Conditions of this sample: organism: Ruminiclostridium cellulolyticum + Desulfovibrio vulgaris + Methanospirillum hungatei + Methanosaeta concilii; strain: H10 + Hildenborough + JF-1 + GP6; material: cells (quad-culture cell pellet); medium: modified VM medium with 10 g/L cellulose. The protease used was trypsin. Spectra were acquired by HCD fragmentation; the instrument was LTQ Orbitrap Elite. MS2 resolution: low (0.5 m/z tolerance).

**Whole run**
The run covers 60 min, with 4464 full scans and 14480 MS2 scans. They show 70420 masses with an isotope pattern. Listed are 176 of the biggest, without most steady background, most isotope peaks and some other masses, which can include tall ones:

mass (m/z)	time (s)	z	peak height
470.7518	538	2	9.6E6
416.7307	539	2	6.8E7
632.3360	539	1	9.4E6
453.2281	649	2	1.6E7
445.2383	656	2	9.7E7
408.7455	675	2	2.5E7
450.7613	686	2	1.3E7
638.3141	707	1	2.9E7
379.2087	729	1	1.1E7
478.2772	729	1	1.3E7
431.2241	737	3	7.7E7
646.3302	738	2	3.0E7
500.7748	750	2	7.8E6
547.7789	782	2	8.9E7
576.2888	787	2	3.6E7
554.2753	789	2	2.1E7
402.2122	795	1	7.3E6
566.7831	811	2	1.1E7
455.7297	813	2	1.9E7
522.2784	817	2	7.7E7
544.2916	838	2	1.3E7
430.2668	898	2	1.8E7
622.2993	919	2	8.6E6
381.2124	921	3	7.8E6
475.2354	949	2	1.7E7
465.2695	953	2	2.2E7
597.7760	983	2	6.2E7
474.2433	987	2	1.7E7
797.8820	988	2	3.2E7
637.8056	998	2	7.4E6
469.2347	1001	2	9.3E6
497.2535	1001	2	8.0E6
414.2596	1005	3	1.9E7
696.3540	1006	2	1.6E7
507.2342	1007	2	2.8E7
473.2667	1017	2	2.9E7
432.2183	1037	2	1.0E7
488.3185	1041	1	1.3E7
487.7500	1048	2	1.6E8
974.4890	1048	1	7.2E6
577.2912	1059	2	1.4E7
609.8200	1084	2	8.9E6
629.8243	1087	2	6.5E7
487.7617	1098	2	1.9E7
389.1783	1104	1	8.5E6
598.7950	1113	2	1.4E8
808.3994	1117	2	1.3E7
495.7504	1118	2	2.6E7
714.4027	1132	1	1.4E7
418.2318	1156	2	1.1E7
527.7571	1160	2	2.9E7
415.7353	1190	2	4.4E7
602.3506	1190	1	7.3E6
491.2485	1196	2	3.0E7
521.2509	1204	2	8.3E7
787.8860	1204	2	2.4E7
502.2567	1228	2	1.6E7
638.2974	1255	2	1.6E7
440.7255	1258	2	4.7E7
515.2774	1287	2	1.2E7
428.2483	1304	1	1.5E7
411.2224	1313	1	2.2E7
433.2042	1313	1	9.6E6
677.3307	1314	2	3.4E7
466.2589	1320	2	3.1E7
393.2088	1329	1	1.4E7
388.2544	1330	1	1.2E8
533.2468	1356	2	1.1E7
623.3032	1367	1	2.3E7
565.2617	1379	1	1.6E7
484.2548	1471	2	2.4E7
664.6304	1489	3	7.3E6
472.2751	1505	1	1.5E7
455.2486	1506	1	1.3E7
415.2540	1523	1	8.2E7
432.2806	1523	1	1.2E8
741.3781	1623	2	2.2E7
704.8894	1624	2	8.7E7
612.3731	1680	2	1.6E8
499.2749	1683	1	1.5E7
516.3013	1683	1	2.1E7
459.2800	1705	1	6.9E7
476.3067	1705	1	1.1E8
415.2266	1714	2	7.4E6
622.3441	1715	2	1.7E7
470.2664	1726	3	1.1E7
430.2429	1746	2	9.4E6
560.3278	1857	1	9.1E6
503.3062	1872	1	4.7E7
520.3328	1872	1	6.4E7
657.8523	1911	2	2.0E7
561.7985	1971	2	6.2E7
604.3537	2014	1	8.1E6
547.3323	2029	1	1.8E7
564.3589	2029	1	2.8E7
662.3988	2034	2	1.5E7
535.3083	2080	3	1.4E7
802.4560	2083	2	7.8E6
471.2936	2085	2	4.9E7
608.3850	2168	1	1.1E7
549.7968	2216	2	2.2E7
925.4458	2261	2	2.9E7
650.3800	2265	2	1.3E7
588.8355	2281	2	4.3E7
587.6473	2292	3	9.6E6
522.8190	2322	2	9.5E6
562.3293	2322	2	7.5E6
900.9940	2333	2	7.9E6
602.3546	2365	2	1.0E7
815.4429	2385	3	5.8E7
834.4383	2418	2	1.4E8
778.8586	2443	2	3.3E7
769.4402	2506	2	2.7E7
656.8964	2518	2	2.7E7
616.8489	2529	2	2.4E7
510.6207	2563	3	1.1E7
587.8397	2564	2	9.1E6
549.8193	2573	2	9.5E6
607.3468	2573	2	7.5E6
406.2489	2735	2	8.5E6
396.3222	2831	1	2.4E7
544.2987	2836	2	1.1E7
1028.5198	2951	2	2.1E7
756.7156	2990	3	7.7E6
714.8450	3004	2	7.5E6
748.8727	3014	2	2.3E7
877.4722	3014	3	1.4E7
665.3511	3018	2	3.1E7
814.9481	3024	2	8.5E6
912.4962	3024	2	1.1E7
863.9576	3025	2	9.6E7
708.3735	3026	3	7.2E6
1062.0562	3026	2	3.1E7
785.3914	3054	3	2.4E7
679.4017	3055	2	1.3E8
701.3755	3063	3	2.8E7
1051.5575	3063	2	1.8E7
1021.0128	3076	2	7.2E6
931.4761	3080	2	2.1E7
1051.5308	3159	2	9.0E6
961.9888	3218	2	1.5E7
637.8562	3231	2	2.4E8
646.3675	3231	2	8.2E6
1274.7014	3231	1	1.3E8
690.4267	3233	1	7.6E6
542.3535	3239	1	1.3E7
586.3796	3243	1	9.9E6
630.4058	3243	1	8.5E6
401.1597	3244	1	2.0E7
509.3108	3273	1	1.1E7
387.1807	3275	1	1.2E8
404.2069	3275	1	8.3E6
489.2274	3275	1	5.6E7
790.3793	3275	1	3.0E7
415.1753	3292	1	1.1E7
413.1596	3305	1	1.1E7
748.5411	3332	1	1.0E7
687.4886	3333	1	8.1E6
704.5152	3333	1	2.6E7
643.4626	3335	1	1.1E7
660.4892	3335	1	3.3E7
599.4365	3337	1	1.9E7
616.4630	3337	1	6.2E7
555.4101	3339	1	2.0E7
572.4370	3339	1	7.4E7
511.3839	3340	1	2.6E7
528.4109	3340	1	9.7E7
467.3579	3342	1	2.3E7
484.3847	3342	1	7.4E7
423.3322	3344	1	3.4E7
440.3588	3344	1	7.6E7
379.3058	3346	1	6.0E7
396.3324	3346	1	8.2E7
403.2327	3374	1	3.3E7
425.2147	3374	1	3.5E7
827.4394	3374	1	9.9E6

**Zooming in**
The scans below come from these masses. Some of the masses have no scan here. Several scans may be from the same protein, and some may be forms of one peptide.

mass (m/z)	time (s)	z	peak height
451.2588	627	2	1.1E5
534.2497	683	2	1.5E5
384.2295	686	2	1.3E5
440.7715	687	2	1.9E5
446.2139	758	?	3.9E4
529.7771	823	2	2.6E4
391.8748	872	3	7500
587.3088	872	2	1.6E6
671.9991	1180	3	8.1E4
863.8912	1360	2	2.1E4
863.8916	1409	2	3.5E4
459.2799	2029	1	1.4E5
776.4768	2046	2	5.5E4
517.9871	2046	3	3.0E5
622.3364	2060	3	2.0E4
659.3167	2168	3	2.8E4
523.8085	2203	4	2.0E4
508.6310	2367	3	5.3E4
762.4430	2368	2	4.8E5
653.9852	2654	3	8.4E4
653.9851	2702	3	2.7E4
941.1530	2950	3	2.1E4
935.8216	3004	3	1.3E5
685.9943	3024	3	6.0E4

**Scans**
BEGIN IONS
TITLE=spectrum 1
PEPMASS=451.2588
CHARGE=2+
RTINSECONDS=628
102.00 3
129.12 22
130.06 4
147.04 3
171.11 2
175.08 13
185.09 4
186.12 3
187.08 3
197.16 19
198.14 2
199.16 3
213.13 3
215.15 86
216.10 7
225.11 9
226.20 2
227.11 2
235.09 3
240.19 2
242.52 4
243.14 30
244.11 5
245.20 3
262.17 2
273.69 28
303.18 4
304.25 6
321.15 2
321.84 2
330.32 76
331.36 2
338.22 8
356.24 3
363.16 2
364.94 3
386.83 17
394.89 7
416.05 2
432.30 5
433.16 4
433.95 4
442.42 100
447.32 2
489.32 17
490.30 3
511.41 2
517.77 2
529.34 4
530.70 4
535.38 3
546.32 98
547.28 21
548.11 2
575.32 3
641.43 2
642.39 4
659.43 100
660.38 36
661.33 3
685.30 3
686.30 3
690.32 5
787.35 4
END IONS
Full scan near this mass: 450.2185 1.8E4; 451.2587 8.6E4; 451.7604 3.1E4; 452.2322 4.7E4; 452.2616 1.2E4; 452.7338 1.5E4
Peak annotations:
mz,ion
102.00,a1
175.08,y1
215.15,a2
225.11,b2-H2O
243.14,b2
273.69,y5²⁺
304.25,y2
330.32,y6²⁺
338.22,b3-H2O
356.24,b3
386.83,y7²⁺
432.30,y3
442.42,prec-H2O²⁺
489.32,y4
490.30,y4 M+1
529.34,y5-NH3
546.32,y5
547.28,y5 M+1
641.43,y6-H2O
642.39,y6-NH3
659.43,y6
660.38,y6 M+1
Proposed peptide: EILGGKER (99%)
From: UDP-N-acetylglucosamine 2-epimerase (non-hydrolyzing) (Ccel_0262, B8I569)

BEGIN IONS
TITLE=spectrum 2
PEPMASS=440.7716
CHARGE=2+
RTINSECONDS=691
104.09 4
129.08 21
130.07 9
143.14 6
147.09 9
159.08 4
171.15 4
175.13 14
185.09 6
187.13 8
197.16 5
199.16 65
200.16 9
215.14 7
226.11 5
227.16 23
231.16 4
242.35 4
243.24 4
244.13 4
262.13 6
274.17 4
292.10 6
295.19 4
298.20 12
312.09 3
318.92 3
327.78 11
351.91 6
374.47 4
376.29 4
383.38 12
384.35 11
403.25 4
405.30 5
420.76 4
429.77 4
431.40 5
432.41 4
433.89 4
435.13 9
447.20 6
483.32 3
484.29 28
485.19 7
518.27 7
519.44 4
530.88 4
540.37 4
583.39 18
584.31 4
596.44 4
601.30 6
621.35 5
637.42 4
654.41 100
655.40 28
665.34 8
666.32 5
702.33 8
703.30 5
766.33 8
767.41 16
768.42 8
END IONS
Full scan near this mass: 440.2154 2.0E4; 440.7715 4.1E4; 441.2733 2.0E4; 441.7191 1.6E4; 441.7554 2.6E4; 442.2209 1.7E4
Peak annotations:
mz,ion
175.13,y1
199.16,a2
227.16,b2
295.19,y2-NH3
298.20,b3
327.78,y6²⁺
383.38,y3
484.29,y4
485.19,y4 M+1
583.39,y5
584.31,y5 M+1
654.41,y6
655.40,y6 M+1
767.41,y7
768.42,y7 M+1
Proposed peptide: IIAVTAHR (99%)
From: UDP-N-acetylglucosamine 2-epimerase (non-hydrolyzing) (Ccel_0262, B8I569)

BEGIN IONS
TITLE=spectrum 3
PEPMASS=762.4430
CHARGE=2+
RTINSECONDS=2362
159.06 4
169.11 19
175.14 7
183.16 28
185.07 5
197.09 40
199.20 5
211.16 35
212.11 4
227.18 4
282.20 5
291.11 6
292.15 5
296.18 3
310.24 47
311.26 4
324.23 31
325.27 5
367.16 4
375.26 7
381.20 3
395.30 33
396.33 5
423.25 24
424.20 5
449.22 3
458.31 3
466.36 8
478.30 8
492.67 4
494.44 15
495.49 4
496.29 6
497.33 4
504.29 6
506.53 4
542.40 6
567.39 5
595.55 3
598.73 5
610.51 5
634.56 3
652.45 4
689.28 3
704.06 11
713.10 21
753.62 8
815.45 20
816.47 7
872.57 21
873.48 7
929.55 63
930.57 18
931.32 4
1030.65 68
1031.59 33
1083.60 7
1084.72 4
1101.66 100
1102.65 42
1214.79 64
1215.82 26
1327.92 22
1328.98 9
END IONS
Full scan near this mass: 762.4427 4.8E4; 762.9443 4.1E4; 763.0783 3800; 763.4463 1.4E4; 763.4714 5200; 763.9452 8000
Peak annotations:
mz,ion
169.11,a2
175.14,y1
197.09,b2
282.20,a3
310.24,b3
375.26,y3
395.30,a4
423.25,b4
424.20,b4 M+1
466.36,a5
494.44,b5
495.49,b5 M+1
504.29,y4
542.40,y11-H2O²⁺
567.39,a6
595.55,b6
634.56,b7-H2O
652.45,b7
704.06,y14-H2O²⁺
713.10,y14²⁺
753.62,prec-H2O²⁺
815.45,y7
816.47,y7 M+1
872.57,y8
873.48,y8 M+1
929.55,y9
930.57,y9 M+1
1030.65,y10
1031.59,y10 M+1
1083.60,y11-H2O
1084.72,y11-H2O M+1
1101.66,y11
1102.65,y11 M+1
1214.79,y12
1215.82,y12 M+1
1327.92,y13
1328.98,y13 M+1
Proposed peptide: VPIIATGGPTIESIR (99%)
From: Hydrolase (Ccel_2433, B8I5M7)

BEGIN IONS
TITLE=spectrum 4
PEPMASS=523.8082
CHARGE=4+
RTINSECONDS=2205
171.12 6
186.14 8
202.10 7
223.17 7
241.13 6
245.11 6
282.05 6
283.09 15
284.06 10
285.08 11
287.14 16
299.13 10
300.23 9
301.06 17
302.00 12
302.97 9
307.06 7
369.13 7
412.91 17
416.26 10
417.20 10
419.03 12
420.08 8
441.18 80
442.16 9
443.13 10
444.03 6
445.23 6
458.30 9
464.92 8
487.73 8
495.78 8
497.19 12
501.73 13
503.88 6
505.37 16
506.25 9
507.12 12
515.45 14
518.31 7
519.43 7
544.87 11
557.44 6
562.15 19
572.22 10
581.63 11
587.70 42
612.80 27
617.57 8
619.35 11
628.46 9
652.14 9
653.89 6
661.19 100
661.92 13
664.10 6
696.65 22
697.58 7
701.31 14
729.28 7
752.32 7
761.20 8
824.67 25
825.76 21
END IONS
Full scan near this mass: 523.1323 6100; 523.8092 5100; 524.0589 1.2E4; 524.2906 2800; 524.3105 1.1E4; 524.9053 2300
Peak annotations:
mz,ion
202.10,b3
416.26,y3
441.18,y12³⁺
443.13,b5
464.92,y13³⁺
515.45,y4
519.43,prec-H2O⁴⁺
572.22,b6
587.70,y16-H2O³⁺
612.80,y11²⁺
628.46,y5
661.19,y12²⁺
696.65,y13²⁺
701.31,b7
761.20,y14²⁺
824.67,y7
Proposed peptide: SGGIQEEAPTLGKPVLVLRK (99%)
From: UDP-N-acetylglucosamine 2-epimerase (non-hydrolyzing) (Ccel_0262, B8I569)

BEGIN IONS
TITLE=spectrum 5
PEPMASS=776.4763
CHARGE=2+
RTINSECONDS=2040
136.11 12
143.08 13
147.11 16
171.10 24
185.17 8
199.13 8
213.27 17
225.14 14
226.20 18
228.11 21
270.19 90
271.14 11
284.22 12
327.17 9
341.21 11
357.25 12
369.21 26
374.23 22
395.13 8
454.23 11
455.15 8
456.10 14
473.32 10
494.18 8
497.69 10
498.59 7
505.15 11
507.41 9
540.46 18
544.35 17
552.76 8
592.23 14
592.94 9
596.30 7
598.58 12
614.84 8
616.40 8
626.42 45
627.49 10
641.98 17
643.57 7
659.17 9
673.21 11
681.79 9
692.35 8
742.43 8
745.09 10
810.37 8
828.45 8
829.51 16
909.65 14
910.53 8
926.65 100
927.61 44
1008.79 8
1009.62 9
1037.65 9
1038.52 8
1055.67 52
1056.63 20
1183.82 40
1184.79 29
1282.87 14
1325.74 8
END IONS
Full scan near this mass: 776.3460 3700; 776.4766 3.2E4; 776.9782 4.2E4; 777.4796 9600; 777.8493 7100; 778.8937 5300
Peak annotations:
mz,ion
143.08,a2
147.11,y1
171.10,b2
270.19,b3
341.21,a4
357.25,y3-NH3
369.21,b4
374.23,y3
473.32,y4
540.46,b11²⁺
544.35,y5
626.42,b6
627.49,b6 M+1
641.98,y12²⁺
643.57,y6
742.43,y7
810.37,b8
829.51,y8
926.65,y9
927.61,y9 M+1
1008.79,b10
1037.65,y10-H2O
1055.67,y10
1056.63,y10 M+1
1183.82,y11
1184.79,y11 M+1
1282.87,y12
Proposed peptide: GIVVKEPSVVAVNIK (99%)
From: Cell shape-determining protein MreB (mreB, B8I6P9)

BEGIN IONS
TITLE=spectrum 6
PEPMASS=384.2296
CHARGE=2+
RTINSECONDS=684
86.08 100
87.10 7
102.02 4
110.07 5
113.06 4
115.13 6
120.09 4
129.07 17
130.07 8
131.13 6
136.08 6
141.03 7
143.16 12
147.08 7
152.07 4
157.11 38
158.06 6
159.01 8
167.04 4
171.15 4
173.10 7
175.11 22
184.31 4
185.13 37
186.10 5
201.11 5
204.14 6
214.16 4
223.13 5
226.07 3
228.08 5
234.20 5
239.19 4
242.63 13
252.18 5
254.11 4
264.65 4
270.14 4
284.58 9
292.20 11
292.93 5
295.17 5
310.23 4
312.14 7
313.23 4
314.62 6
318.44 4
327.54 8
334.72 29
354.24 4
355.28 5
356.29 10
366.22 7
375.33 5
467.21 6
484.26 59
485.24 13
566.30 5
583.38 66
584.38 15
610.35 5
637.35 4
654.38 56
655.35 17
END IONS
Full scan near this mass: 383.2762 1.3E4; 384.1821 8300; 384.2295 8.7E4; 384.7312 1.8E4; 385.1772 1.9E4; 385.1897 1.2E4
Compared with scan 2, this peptide measures about 113.08 Da lighter. The two peak together, so the shorter may have broken off the longer in the ion source. Shared peaks include that scan's y1, y4, y5 and y6. Shifted by that mass: scan 2's b3 to 185.13 (b2 here).
Peak annotations:
mz,ion
110.07,Imm-H
157.11,a2 or y1-H2O
167.04,b2-H2O
175.11,y1
185.13,b2
242.63,y4²⁺
292.20,y5²⁺
295.17,y2-NH3
312.14,y2
366.22,y3-NH3
467.21,y4-NH3
484.26,y4
485.24,y4 M+1
566.30,y5-NH3
583.38,y5
584.38,y5 M+1
637.35,y6-NH3
654.38,y6
655.35,y6 M+1
Proposed peptide: IAVTAHR (98%)
From: UDP-N-acetylglucosamine 2-epimerase (non-hydrolyzing) (Ccel_0262, B8I569)

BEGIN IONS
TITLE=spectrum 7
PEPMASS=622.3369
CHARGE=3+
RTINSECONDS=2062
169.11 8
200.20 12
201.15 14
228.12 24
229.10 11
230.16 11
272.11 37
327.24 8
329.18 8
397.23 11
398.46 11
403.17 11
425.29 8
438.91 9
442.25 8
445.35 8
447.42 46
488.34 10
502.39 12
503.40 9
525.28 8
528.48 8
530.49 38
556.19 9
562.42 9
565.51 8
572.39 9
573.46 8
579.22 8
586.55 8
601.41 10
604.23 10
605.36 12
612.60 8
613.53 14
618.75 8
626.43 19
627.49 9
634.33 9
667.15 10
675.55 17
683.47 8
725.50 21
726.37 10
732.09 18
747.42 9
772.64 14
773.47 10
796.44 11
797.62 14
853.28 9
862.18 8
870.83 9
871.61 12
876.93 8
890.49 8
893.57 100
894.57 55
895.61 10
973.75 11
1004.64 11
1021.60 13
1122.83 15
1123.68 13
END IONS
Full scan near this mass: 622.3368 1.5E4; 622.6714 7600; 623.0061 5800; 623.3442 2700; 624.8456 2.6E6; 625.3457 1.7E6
Peak annotations:
mz,ion
272.11,b3
397.23,y3
403.17,b4
447.42,y8²⁺
488.34,a5 or y13³⁺
525.28,y4
626.43,y5
627.49,y5 M+1
675.55,y12²⁺
725.50,y6
732.09,y13²⁺
796.44,y7
797.62,y14²⁺
862.18,y15²⁺
893.57,y8
894.57,y8 M+1
1021.60,y9
Proposed peptide: AAEMLNLTQPAVTQHIK (99%)
From: Transcriptional regulator, LysR family (Ccel_0630, B8I787)

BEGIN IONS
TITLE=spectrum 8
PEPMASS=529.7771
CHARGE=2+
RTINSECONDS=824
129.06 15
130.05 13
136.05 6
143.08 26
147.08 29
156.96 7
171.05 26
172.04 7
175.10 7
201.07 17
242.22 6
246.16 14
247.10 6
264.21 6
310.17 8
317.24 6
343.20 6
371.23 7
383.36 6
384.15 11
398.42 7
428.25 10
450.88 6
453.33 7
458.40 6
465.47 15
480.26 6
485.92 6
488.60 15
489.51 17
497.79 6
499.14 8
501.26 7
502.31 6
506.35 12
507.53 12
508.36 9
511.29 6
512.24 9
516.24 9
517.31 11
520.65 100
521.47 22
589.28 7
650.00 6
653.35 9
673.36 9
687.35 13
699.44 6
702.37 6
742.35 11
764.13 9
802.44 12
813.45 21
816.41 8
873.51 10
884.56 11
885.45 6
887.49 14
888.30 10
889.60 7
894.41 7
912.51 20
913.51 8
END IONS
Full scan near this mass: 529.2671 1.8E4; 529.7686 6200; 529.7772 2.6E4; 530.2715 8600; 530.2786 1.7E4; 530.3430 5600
Peak annotations:
mz,ion
129.06,y1-H2O
147.08,y1
246.16,y2
317.24,y3
428.25,y4-H2O
465.47,y8²⁺
499.14,b4-NH3
516.24,b4
520.65,prec-H2O²⁺
699.44,y6
742.35,b6
813.45,b7
894.41,b8-H2O
912.51,b8 or y8-NH3
Proposed peptide: ETERPEAVK (90%)
From: UDP-N-acetylglucosamine 2-epimerase (non-hydrolyzing) (Ccel_0262, B8I569)

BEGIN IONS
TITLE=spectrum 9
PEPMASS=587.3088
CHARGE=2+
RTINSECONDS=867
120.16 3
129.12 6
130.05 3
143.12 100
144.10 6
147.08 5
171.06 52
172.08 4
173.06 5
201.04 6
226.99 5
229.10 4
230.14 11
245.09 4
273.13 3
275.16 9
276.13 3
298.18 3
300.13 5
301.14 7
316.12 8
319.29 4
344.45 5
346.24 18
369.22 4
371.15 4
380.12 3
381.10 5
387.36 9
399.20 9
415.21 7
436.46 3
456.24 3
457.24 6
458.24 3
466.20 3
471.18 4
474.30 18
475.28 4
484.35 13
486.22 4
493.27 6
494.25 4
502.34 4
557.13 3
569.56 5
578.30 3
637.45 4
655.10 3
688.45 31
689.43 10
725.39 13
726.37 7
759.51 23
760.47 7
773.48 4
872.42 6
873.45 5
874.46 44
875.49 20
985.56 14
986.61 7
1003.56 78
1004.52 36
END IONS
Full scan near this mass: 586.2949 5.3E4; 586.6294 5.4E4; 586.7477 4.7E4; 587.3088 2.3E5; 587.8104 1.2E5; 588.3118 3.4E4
Peak annotations:
mz,ion
129.12,y1-H2O
143.12,a2
147.08,y1
171.06,b2
275.16,y3
300.13,b3
346.24,y4
415.21,b4
456.24,y5-H2O
457.24,y5-NH3
474.30,y5
475.28,y5 M+1
486.22,b5
502.34,y10²⁺
578.30,prec-H2O²⁺
688.45,y7
689.43,y7 M+1
759.51,y8
760.47,y8 M+1
874.46,y9
875.49,y9 M+1
985.56,y10-H2O
986.61,y10-H2O M+1
1003.56,y10
1004.52,y10 M+1
Proposed peptide: AVEDATLQAGAK (99%)
From: Cell shape-determining protein MreB (mreB, B8I6P9)

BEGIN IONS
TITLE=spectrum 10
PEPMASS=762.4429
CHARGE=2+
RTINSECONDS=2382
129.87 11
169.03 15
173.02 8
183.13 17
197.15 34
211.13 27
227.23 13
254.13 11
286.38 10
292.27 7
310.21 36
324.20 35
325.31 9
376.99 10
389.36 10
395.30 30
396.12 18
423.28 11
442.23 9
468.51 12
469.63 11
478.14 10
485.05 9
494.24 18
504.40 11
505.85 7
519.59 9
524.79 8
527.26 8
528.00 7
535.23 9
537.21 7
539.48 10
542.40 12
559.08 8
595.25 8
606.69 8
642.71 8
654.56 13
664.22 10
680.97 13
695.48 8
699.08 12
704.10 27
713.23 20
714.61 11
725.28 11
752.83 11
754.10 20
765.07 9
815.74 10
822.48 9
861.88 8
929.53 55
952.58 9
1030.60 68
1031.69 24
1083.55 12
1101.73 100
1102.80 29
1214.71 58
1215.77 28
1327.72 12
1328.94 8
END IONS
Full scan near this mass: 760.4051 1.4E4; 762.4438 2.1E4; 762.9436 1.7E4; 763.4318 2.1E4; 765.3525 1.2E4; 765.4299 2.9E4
Same precursor as scan 3 and at about the same time. The peaks in common include scan 3's b5, y4, y9, y10, y11, y12, y13 and y14²⁺.
Peak annotations:
mz,ion
169.03,a2
197.15,b2
292.27,b3-H2O
310.21,b3
395.30,a4
423.28,b4
494.24,b5
504.40,y4
704.10,y14-H2O²⁺
713.23,y14²⁺
929.53,y9
1030.60,y10
1031.69,y10 M+1
1101.73,y11
1102.80,y11 M+1
1214.71,y12
1215.77,y12 M+1
1327.72,y13
Proposed peptide: VPIIATGGPTIESIR (99%)
From: Hydrolase (Ccel_2433, B8I5M7)

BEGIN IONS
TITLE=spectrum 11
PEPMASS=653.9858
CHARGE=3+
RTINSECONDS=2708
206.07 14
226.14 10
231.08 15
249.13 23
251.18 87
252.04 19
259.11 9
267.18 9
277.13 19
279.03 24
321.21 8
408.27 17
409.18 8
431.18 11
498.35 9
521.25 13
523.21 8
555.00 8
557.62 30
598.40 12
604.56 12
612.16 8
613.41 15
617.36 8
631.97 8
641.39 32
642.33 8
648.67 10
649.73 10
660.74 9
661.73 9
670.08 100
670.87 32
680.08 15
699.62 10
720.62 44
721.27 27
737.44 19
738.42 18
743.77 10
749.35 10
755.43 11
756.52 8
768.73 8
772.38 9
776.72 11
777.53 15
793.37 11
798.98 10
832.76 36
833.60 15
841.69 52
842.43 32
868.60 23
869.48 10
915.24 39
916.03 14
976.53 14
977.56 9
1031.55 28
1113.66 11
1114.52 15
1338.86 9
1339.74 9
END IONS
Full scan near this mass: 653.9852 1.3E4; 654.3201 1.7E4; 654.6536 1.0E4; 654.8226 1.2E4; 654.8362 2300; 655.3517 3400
Peak annotations:
mz,ion
251.18,a2
279.03,b2
408.27,b3
521.25,y4 or b4
557.62,y9²⁺
617.36,y5-NH3
670.08,y11²⁺
720.62,y12²⁺ or b12²⁺
768.73,y13-NH3²⁺
841.69,y14²⁺
915.24,y15²⁺
976.53,y8
977.56,y8 M+1
1113.66,y9
Proposed peptide: MFEITPQHDLNIMQSR (99%)
From: UDP-N-acetylglucosamine 2-epimerase (non-hydrolyzing) (Ccel_0262, B8I569)

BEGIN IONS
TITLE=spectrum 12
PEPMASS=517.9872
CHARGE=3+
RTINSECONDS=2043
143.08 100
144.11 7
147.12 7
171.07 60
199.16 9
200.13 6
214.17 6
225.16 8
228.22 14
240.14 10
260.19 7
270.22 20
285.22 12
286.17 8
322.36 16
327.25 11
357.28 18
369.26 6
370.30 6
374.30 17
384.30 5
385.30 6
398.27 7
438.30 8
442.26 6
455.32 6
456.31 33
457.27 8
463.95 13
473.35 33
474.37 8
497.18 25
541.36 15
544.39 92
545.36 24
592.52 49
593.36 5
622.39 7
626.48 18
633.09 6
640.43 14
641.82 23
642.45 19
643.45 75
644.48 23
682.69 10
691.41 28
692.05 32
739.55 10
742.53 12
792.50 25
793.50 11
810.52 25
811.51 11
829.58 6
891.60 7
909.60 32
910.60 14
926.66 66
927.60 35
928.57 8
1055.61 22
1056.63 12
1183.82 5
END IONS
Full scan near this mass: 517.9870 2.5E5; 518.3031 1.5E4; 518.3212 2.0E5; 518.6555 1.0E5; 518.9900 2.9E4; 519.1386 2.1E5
Same neutral mass as scan 5, at another charge and at about the same time. Recurring here: that scan's y5, y6, y7, y8, y9, y10, y11 and y12²⁺.
Peak annotations:
mz,ion
143.08,a2
147.12,y1
171.07,b2
260.19,y2
270.22,b3
322.36,y6²⁺
357.28,y3-NH3
369.26,b4
374.30,y3
456.31,y4-NH3
457.27,y4-NH3 M+1
463.95,y9²⁺
473.35,y4
474.37,y4 M+1
544.39,y5
545.36,y5 M+1
592.52,y11²⁺
626.48,b6
633.09,y12-H2O²⁺
641.82,y12²⁺
643.45,y6
644.48,y6 M+1
682.69,y13-H2O²⁺
691.41,y13²⁺
742.53,y7
792.50,b8-H2O
793.50,b8-H2O M+1
810.52,b8
811.51,b8 M+1
829.58,y8
891.60,b9-H2O
909.60,b9
910.60,b9 M+1
926.66,y9
927.60,y9 M+1
1055.61,y10
1056.63,y10 M+1
1183.82,y11
Proposed peptide: GIVVKEPSVVAVNIK (99%)
From: Cell shape-determining protein MreB (mreB, B8I6P9)

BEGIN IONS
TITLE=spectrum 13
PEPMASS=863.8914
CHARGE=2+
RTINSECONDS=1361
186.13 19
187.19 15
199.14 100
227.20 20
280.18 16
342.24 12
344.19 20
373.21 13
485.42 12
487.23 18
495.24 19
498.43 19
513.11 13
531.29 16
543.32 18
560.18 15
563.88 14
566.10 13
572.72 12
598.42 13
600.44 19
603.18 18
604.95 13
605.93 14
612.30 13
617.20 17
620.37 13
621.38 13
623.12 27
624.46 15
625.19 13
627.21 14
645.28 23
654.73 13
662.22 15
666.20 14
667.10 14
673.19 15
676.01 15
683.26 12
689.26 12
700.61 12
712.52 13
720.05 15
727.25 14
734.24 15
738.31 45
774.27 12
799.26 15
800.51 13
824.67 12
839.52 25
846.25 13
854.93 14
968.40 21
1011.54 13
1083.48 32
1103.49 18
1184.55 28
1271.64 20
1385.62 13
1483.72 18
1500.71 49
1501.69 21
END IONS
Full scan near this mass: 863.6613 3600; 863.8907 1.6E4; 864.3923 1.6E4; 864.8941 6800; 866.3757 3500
Peak annotations:
mz,ion
199.14,a2
227.20,b2
342.24,b3
495.24,y5
543.32,b5
624.46,y6
738.31,y8
839.52,y9
854.93,prec-H2O²⁺
968.40,y10
1083.48,y11
1103.49,b11
1184.55,y12
1271.64,y13 or b13-H2O
1385.62,y14
1500.71,y15
1501.69,y15 M+1
Proposed peptide: LIDNSTN[Deamidated]ETGGEGFGKS (98%)
From: Ribosomal protein L7Ae/L30e/S12e/Gadd45 (Ccel_0456, B8I6E6)

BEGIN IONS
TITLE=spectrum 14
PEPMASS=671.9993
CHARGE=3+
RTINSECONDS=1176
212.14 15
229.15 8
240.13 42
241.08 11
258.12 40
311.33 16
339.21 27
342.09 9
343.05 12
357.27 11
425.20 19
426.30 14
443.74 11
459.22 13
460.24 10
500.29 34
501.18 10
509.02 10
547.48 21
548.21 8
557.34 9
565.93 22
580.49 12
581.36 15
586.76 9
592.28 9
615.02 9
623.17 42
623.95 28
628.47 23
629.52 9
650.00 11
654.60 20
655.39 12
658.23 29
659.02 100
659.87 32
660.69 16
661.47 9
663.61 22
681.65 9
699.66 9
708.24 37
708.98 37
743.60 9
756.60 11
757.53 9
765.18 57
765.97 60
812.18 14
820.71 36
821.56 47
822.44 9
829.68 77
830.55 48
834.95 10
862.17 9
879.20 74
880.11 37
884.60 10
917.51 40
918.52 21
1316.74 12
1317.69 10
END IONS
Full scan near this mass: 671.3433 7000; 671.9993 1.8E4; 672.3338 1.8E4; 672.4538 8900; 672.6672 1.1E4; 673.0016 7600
Peak annotations:
mz,ion
240.13,b2-H2O
258.12,b2
339.21,b3-H2O
357.27,b3
500.29,y4
501.18,y4 M+1
509.02,y9²⁺
565.93,y10²⁺
623.17,y11²⁺
628.47,y5
629.52,y5 M+1
650.00,y12-H2O²⁺
659.02,y12²⁺
708.24,y13²⁺
756.60,y14-H2O²⁺
765.18,y14²⁺
829.68,y15²⁺
879.20,y16²⁺
917.51,y8
918.52,y8 M+1
1316.74,y12
1317.69,y12 M+1
Proposed peptide: EQVQNVAN[Deamidated]NVSSDKPVER (70%); EQVQNVANN[Deamidated]VSSDKPVER (25%)
From: Probable septum site-determining protein MinC (minC, B8I6C2)

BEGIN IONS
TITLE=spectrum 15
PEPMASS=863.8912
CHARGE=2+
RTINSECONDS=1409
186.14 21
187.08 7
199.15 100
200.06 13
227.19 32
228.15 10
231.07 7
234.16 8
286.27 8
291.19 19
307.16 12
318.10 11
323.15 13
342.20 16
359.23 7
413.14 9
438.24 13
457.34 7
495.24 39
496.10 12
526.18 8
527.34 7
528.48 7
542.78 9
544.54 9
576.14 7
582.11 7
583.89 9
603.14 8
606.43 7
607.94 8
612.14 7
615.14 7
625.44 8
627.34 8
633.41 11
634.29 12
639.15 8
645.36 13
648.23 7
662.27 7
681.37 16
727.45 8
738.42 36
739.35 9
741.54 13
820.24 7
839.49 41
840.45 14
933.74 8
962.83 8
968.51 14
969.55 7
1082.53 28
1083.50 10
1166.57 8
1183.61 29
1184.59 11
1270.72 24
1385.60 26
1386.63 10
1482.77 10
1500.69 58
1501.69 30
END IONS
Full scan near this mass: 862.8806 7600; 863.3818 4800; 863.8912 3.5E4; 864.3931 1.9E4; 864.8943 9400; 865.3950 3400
The same precursor as scan 13. A modification may sit on another residue here, which would move the fragments between the two sites. The peaks in common include scan 13's b2, b3, y5, y8, y9, y10, y14 and y15.
Peak annotations:
mz,ion
199.15,a2
227.19,b2
234.16,y2
291.19,y3
342.20,b3
438.24,y4
457.34,b4
495.24,y5
496.10,y5 M+1
526.18,b5-H2O
606.43,y6-H2O
627.34,b6-H2O
645.36,b6
681.37,y7
738.42,y8
739.35,y8 M+1
839.49,y9
840.45,y9 M+1
968.51,y10
969.55,y10 M+1
1082.53,y11
1083.50,y11 M+1
1166.57,y12-NH3
1183.61,y12
1184.59,y12 M+1
1270.72,y13
1385.60,y14
1386.63,y14 M+1
1500.69,y15
1501.69,y15 M+1
Proposed peptide: LIDN[Deamidated]STNETGGEGFGKS (98%)
From: Ribosomal protein L7Ae/L30e/S12e/Gadd45 (Ccel_0456, B8I6E6)

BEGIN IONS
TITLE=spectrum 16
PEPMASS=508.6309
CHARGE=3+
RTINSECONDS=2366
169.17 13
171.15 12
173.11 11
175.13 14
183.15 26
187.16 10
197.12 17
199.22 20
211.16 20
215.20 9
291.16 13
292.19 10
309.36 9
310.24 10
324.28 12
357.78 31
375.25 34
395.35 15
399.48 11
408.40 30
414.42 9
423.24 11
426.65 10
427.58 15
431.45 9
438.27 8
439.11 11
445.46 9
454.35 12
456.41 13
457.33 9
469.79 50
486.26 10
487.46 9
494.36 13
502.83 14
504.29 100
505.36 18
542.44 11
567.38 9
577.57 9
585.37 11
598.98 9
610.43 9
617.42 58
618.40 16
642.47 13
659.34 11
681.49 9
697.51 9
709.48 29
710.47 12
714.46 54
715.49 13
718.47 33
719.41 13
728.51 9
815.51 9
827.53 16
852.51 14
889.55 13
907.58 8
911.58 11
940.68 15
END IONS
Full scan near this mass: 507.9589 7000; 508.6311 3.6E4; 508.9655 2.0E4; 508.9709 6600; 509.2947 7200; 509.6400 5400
Same neutral mass as scan 10, in a different charge state and at about the same time. Recurring here: scan 10's b2, b3, b4, b5 and y4.
Peak annotations:
mz,ion
169.17,a2
175.13,y1
197.12,b2
309.36,y5²⁺
310.24,b3
375.25,y3
408.40,y7²⁺
423.24,b4
445.46,b10-H2O²⁺
454.35,b10²⁺
486.26,y4-H2O
494.36,b5
504.29,y4
505.36,y4 M+1
617.42,y5
618.40,y5 M+1
709.48,b8
710.47,b8 M+1
718.47,y6
719.41,y6 M+1
815.51,y7
889.55,b10-H2O
907.58,b10
Proposed peptide: VPIIATGGPTIESIR (99%)
From: Hydrolase (Ccel_2433, B8I5M7)

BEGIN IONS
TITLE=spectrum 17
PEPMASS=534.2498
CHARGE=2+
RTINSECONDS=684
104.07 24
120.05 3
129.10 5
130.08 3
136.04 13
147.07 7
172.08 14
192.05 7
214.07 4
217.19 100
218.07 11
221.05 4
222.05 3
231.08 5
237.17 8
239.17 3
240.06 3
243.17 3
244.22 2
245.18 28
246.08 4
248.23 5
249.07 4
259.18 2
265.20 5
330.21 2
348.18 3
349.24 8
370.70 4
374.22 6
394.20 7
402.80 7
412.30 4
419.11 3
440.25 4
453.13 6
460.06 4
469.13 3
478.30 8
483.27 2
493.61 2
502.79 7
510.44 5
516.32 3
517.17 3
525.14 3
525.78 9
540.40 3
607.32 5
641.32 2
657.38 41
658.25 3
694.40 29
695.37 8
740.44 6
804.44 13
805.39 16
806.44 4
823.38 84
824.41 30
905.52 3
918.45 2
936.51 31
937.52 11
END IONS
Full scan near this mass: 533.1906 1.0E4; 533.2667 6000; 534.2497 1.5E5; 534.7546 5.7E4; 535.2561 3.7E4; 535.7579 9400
Peak annotations:
mz,ion
129.10,y1-H2O
147.07,y1
217.19,a2
245.18,b2
248.23,y2
349.24,y3
374.22,b3
478.30,y4
607.32,y5
694.40,y6
695.37,y6 M+1
805.39,y7-H2O
823.38,y7
824.41,y7 M+1
918.45,y8-H2O
936.51,y8
937.52,y8 M+1
Proposed peptide: MLESEETTK (99%)
From: Co-chaperonin GroES (groES, B8I5V9)

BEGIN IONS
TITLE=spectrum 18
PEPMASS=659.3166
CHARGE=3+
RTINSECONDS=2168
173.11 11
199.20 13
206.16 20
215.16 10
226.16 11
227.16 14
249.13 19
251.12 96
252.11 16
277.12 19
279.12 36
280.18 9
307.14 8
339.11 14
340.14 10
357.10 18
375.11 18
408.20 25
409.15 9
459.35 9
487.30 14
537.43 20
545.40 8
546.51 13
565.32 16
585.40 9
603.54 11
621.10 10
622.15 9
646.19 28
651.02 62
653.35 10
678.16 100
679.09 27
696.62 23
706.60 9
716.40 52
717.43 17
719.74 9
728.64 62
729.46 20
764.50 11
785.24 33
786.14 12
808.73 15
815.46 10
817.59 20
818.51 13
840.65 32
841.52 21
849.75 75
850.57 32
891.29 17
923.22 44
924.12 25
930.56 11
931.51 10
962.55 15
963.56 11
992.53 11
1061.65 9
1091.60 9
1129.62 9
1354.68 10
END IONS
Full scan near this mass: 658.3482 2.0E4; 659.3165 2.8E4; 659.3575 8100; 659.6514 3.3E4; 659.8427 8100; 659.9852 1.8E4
Compared with scan 11, this peptide measures about 15.99 Da heavier. The peaks in common include scan 11's b2 and b3. Shifted by that mass, divided by the ion's charge: that scan's y8 to 992.53, y9 to 1129.62, y9²⁺ to 565.32, y11²⁺ to 678.16, y14²⁺ to 849.75.
Peak annotations:
mz,ion
251.12,a2
279.12,b2
408.20,b3
409.15,b3 M+1
537.43,y4
565.32,y9²⁺
653.35,prec-H2O³⁺
678.16,y11²⁺
728.64,y12²⁺
764.50,y6
785.24,y13²⁺
840.65,y14-H2O²⁺
849.75,y14²⁺
923.22,y15²⁺
992.53,y8
1129.62,y9
1354.68,y11
Proposed peptide: MFEITPQHDLNIM[Oxidation]QSR (98%)
From: UDP-N-acetylglucosamine 2-epimerase (non-hydrolyzing) (Ccel_0262, B8I569)

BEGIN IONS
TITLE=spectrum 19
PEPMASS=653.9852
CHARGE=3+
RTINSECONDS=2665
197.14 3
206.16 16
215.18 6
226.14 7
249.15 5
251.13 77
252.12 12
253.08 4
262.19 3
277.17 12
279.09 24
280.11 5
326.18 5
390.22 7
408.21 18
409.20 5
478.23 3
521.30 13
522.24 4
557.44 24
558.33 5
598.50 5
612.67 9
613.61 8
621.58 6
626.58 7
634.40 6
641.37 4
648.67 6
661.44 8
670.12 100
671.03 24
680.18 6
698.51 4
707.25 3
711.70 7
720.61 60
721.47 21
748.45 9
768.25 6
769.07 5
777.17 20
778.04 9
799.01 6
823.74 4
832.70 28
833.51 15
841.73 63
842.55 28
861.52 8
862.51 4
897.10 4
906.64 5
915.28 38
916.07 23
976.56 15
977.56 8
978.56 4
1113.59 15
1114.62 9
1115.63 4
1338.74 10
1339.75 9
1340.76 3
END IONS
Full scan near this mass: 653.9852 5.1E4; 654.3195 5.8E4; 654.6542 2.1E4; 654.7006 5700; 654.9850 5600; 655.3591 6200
The same precursor as scan 11. Shared peaks include scan 11's b2, b3, y8, y9, y9²⁺, y11²⁺, y14²⁺ and y15²⁺.
Peak annotations:
mz,ion
251.13,a2
262.19,y2
279.09,b2
408.21,b3
409.20,b3 M+1
521.30,y4 or b4
557.44,y9²⁺
621.58,y10²⁺
634.40,y5
670.12,y11²⁺
720.61,y12²⁺ or b12²⁺
748.45,y6
777.17,y13²⁺ or b13-H2O²⁺
832.70,y14-H2O²⁺
841.73,y14²⁺
861.52,y7
862.51,y7 M+1
915.28,y15²⁺
976.56,y8
977.56,y8 M+1
1113.59,y9
1114.62,y9 M+1
1338.74,y11
1339.75,y11 M+1
Proposed peptide: MFEITPQHDLNIMQSR (99%)
From: UDP-N-acetylglucosamine 2-epimerase (non-hydrolyzing) (Ccel_0262, B8I569)

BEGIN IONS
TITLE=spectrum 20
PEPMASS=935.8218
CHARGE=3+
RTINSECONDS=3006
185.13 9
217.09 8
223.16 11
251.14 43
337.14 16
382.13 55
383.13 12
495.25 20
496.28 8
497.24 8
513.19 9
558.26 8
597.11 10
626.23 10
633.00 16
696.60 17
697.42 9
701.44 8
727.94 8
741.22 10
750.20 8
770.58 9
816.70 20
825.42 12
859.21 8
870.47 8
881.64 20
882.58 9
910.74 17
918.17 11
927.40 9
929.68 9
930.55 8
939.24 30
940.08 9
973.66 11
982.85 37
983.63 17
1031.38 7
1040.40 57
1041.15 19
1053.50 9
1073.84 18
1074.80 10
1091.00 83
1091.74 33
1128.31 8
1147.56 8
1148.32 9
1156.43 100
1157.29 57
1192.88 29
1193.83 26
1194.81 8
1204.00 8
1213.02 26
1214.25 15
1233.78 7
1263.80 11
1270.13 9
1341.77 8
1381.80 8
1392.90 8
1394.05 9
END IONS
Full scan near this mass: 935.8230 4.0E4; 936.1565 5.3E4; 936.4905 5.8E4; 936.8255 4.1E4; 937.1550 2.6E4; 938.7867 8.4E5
Peak annotations:
mz,ion
223.16,a2
251.14,b2
382.13,b3
383.13,b3 M+1
495.25,b4
496.28,b4 M+1
597.11,y11²⁺
626.23,b5
696.60,y6
697.42,y6 M+1
816.70,y15-H2O²⁺
825.42,y15²⁺
881.64,y8
882.58,y8 M+1
910.74,y17²⁺
939.24,y18²⁺
973.66,y19-H2O²⁺
982.85,y19²⁺
1040.40,y20²⁺
1091.00,y21²⁺
1156.43,y22²⁺ or b11
1192.88,y11
1193.83,y11 M+1
1213.02,y23²⁺
1263.80,y12
1392.90,y13
1394.05,y13 M+1
Proposed peptide: SYMIMTDSGGIQEEAPTLGKPVLVLR (98%)
From: UDP-N-acetylglucosamine 2-epimerase (non-hydrolyzing) (Ccel_0262, B8I569)

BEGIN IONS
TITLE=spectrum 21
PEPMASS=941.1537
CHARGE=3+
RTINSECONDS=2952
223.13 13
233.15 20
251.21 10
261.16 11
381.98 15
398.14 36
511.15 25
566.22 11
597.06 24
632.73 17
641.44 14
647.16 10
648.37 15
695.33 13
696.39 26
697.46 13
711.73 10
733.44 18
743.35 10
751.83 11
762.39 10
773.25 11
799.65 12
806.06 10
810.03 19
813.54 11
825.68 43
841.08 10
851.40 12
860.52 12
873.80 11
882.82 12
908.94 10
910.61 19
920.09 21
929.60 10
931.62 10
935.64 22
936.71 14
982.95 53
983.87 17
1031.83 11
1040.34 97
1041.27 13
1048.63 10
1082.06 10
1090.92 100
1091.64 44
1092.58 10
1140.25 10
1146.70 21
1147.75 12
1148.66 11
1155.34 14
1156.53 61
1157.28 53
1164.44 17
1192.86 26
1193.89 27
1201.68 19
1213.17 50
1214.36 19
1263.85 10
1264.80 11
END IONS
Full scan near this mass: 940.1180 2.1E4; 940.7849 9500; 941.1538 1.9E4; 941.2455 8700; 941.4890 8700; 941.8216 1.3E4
Relative to scan 20, the neutral mass is about 16.00 Da heavier. Shared peaks include scan 20's y11, y11²⁺, y12, y15²⁺, y17²⁺, y19²⁺, y20²⁺ and y21²⁺. Moved by the same mass: that scan's b3 to 398.14, b4 to 511.15.
Peak annotations:
mz,ion
223.13,a2
233.15,b2-H2O
251.21,b2
398.14,b3
511.15,b4
597.06,y11²⁺
696.39,y6
697.46,y6 M+1
743.35,b6
825.68,y15²⁺
910.61,y17²⁺
982.95,y19²⁺
1040.34,y20²⁺
1090.92,y21²⁺
1156.53,y22²⁺
1192.86,y11
1263.85,y12
Proposed peptide: SYM[Oxidation]IMTDSGGIQEEAPTLGKPVLVLR (85%)
From: UDP-N-acetylglucosamine 2-epimerase (non-hydrolyzing) (Ccel_0262, B8I569)

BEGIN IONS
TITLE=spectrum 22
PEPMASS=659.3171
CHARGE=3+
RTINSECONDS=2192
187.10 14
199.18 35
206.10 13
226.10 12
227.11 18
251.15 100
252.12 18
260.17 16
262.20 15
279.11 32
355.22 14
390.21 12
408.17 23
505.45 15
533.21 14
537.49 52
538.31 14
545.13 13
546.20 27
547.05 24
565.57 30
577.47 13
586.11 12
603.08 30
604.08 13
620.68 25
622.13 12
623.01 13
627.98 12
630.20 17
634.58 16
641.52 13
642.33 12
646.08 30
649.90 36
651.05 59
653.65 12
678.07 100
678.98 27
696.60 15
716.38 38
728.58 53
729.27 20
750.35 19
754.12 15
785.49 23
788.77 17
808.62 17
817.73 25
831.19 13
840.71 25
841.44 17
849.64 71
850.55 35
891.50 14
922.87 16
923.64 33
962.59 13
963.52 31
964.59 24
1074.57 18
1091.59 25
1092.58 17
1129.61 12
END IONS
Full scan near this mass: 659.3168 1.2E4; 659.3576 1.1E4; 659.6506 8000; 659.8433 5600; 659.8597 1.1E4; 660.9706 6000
Same precursor as scan 18 and at about the same time. The peaks in common include scan 18's b3, y4, y9, y9²⁺, y11²⁺, y12²⁺, y14²⁺ and y15²⁺.
Peak annotations:
mz,ion
251.15,a2
262.20,y2
279.11,b2
390.21,y3
408.17,b3
537.49,y4
538.31,y4 M+1
565.57,y9²⁺
622.13,b5
653.65,prec-H2O³⁺
678.07,y11²⁺
728.58,y12²⁺
849.64,y14²⁺
922.87,y15²⁺
1129.61,y9
Proposed peptide: MFEITPQHDLNIM[Oxidation]QSR (99%)
From: UDP-N-acetylglucosamine 2-epimerase (non-hydrolyzing) (Ccel_0262, B8I569)

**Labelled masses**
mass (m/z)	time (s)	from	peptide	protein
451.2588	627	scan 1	EILGGKER	UDP-N-acetylglucosamine 2-epimerase (non-hydrolyzing) (B8I569)
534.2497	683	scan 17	MLESEETTK	groES
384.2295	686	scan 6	IAVTAHR	UDP-N-acetylglucosamine 2-epimerase (non-hydrolyzing) (B8I569)
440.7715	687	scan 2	IIAVTAHR	UDP-N-acetylglucosamine 2-epimerase (non-hydrolyzing) (B8I569)
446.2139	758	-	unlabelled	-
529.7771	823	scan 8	ETERPEAVK	UDP-N-acetylglucosamine 2-epimerase (non-hydrolyzing) (B8I569)
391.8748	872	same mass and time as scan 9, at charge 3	AVEDATLQAGAK	mreB
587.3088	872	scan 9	AVEDATLQAGAK	mreB
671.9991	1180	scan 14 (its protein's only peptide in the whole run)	EQVQNVAN[Deamidated]NVSSDKPVER (site uncertain)	minC (rests on one peptide)
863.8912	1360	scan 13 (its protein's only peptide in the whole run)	LIDNSTN[Deamidated]ETGGEGFGKS	Ribosomal protein L7Ae/L30e/S12e/Gadd45 (B8I6E6) (rests on one peptide)
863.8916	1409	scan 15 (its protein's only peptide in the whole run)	LIDN[Deamidated]STNETGGEGFGKS	Ribosomal protein L7Ae/L30e/S12e/Gadd45 (B8I6E6) (rests on one peptide)
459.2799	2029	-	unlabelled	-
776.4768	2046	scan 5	GIVVKEPSVVAVNIK	mreB
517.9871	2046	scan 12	GIVVKEPSVVAVNIK	mreB
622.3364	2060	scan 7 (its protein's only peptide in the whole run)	AAEMLNLTQPAVTQHIK	Transcriptional regulator, LysR family (B8I787) (rests on one peptide)
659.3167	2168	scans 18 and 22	MFEITPQHDLNIM[Oxidation]QSR	UDP-N-acetylglucosamine 2-epimerase (non-hydrolyzing) (B8I569)
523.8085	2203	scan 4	SGGIQEEAPTLGKPVLVLRK	UDP-N-acetylglucosamine 2-epimerase (non-hydrolyzing) (B8I569)
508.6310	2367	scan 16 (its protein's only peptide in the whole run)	VPIIATGGPTIESIR	Hydrolase (B8I5M7) (rests on one peptide)
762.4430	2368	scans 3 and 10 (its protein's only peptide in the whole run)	VPIIATGGPTIESIR	Hydrolase (B8I5M7) (rests on one peptide)
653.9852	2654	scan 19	MFEITPQHDLNIMQSR	UDP-N-acetylglucosamine 2-epimerase (non-hydrolyzing) (B8I569)
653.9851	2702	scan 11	MFEITPQHDLNIMQSR	UDP-N-acetylglucosamine 2-epimerase (non-hydrolyzing) (B8I569)
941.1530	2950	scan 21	SYM[Oxidation]IMTDSGGIQEEAPTLGKPVLVLR	UDP-N-acetylglucosamine 2-epimerase (non-hydrolyzing) (B8I569)
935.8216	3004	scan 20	SYMIMTDSGGIQEEAPTLGKPVLVLR	UDP-N-acetylglucosamine 2-epimerase (non-hydrolyzing) (B8I569)
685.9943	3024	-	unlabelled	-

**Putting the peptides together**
- Scans 1, 2, 4, 6, 8, 11, 18, 19, 20, 21 and 22: 7 peptides of UDP-N-acetylglucosamine 2-epimerase (non-hydrolyzing) (Ccel_0262, B8I569). These scans cover residues 431-446, 584-591, 634-641 and 660-695 of its 762 residues.
- Scans 5, 9 and 12: 2 peptides of Cell shape-determining protein MreB (mreB, B8I6P9). These scans cover residues 25-39 and 115-126 of its 340 residues.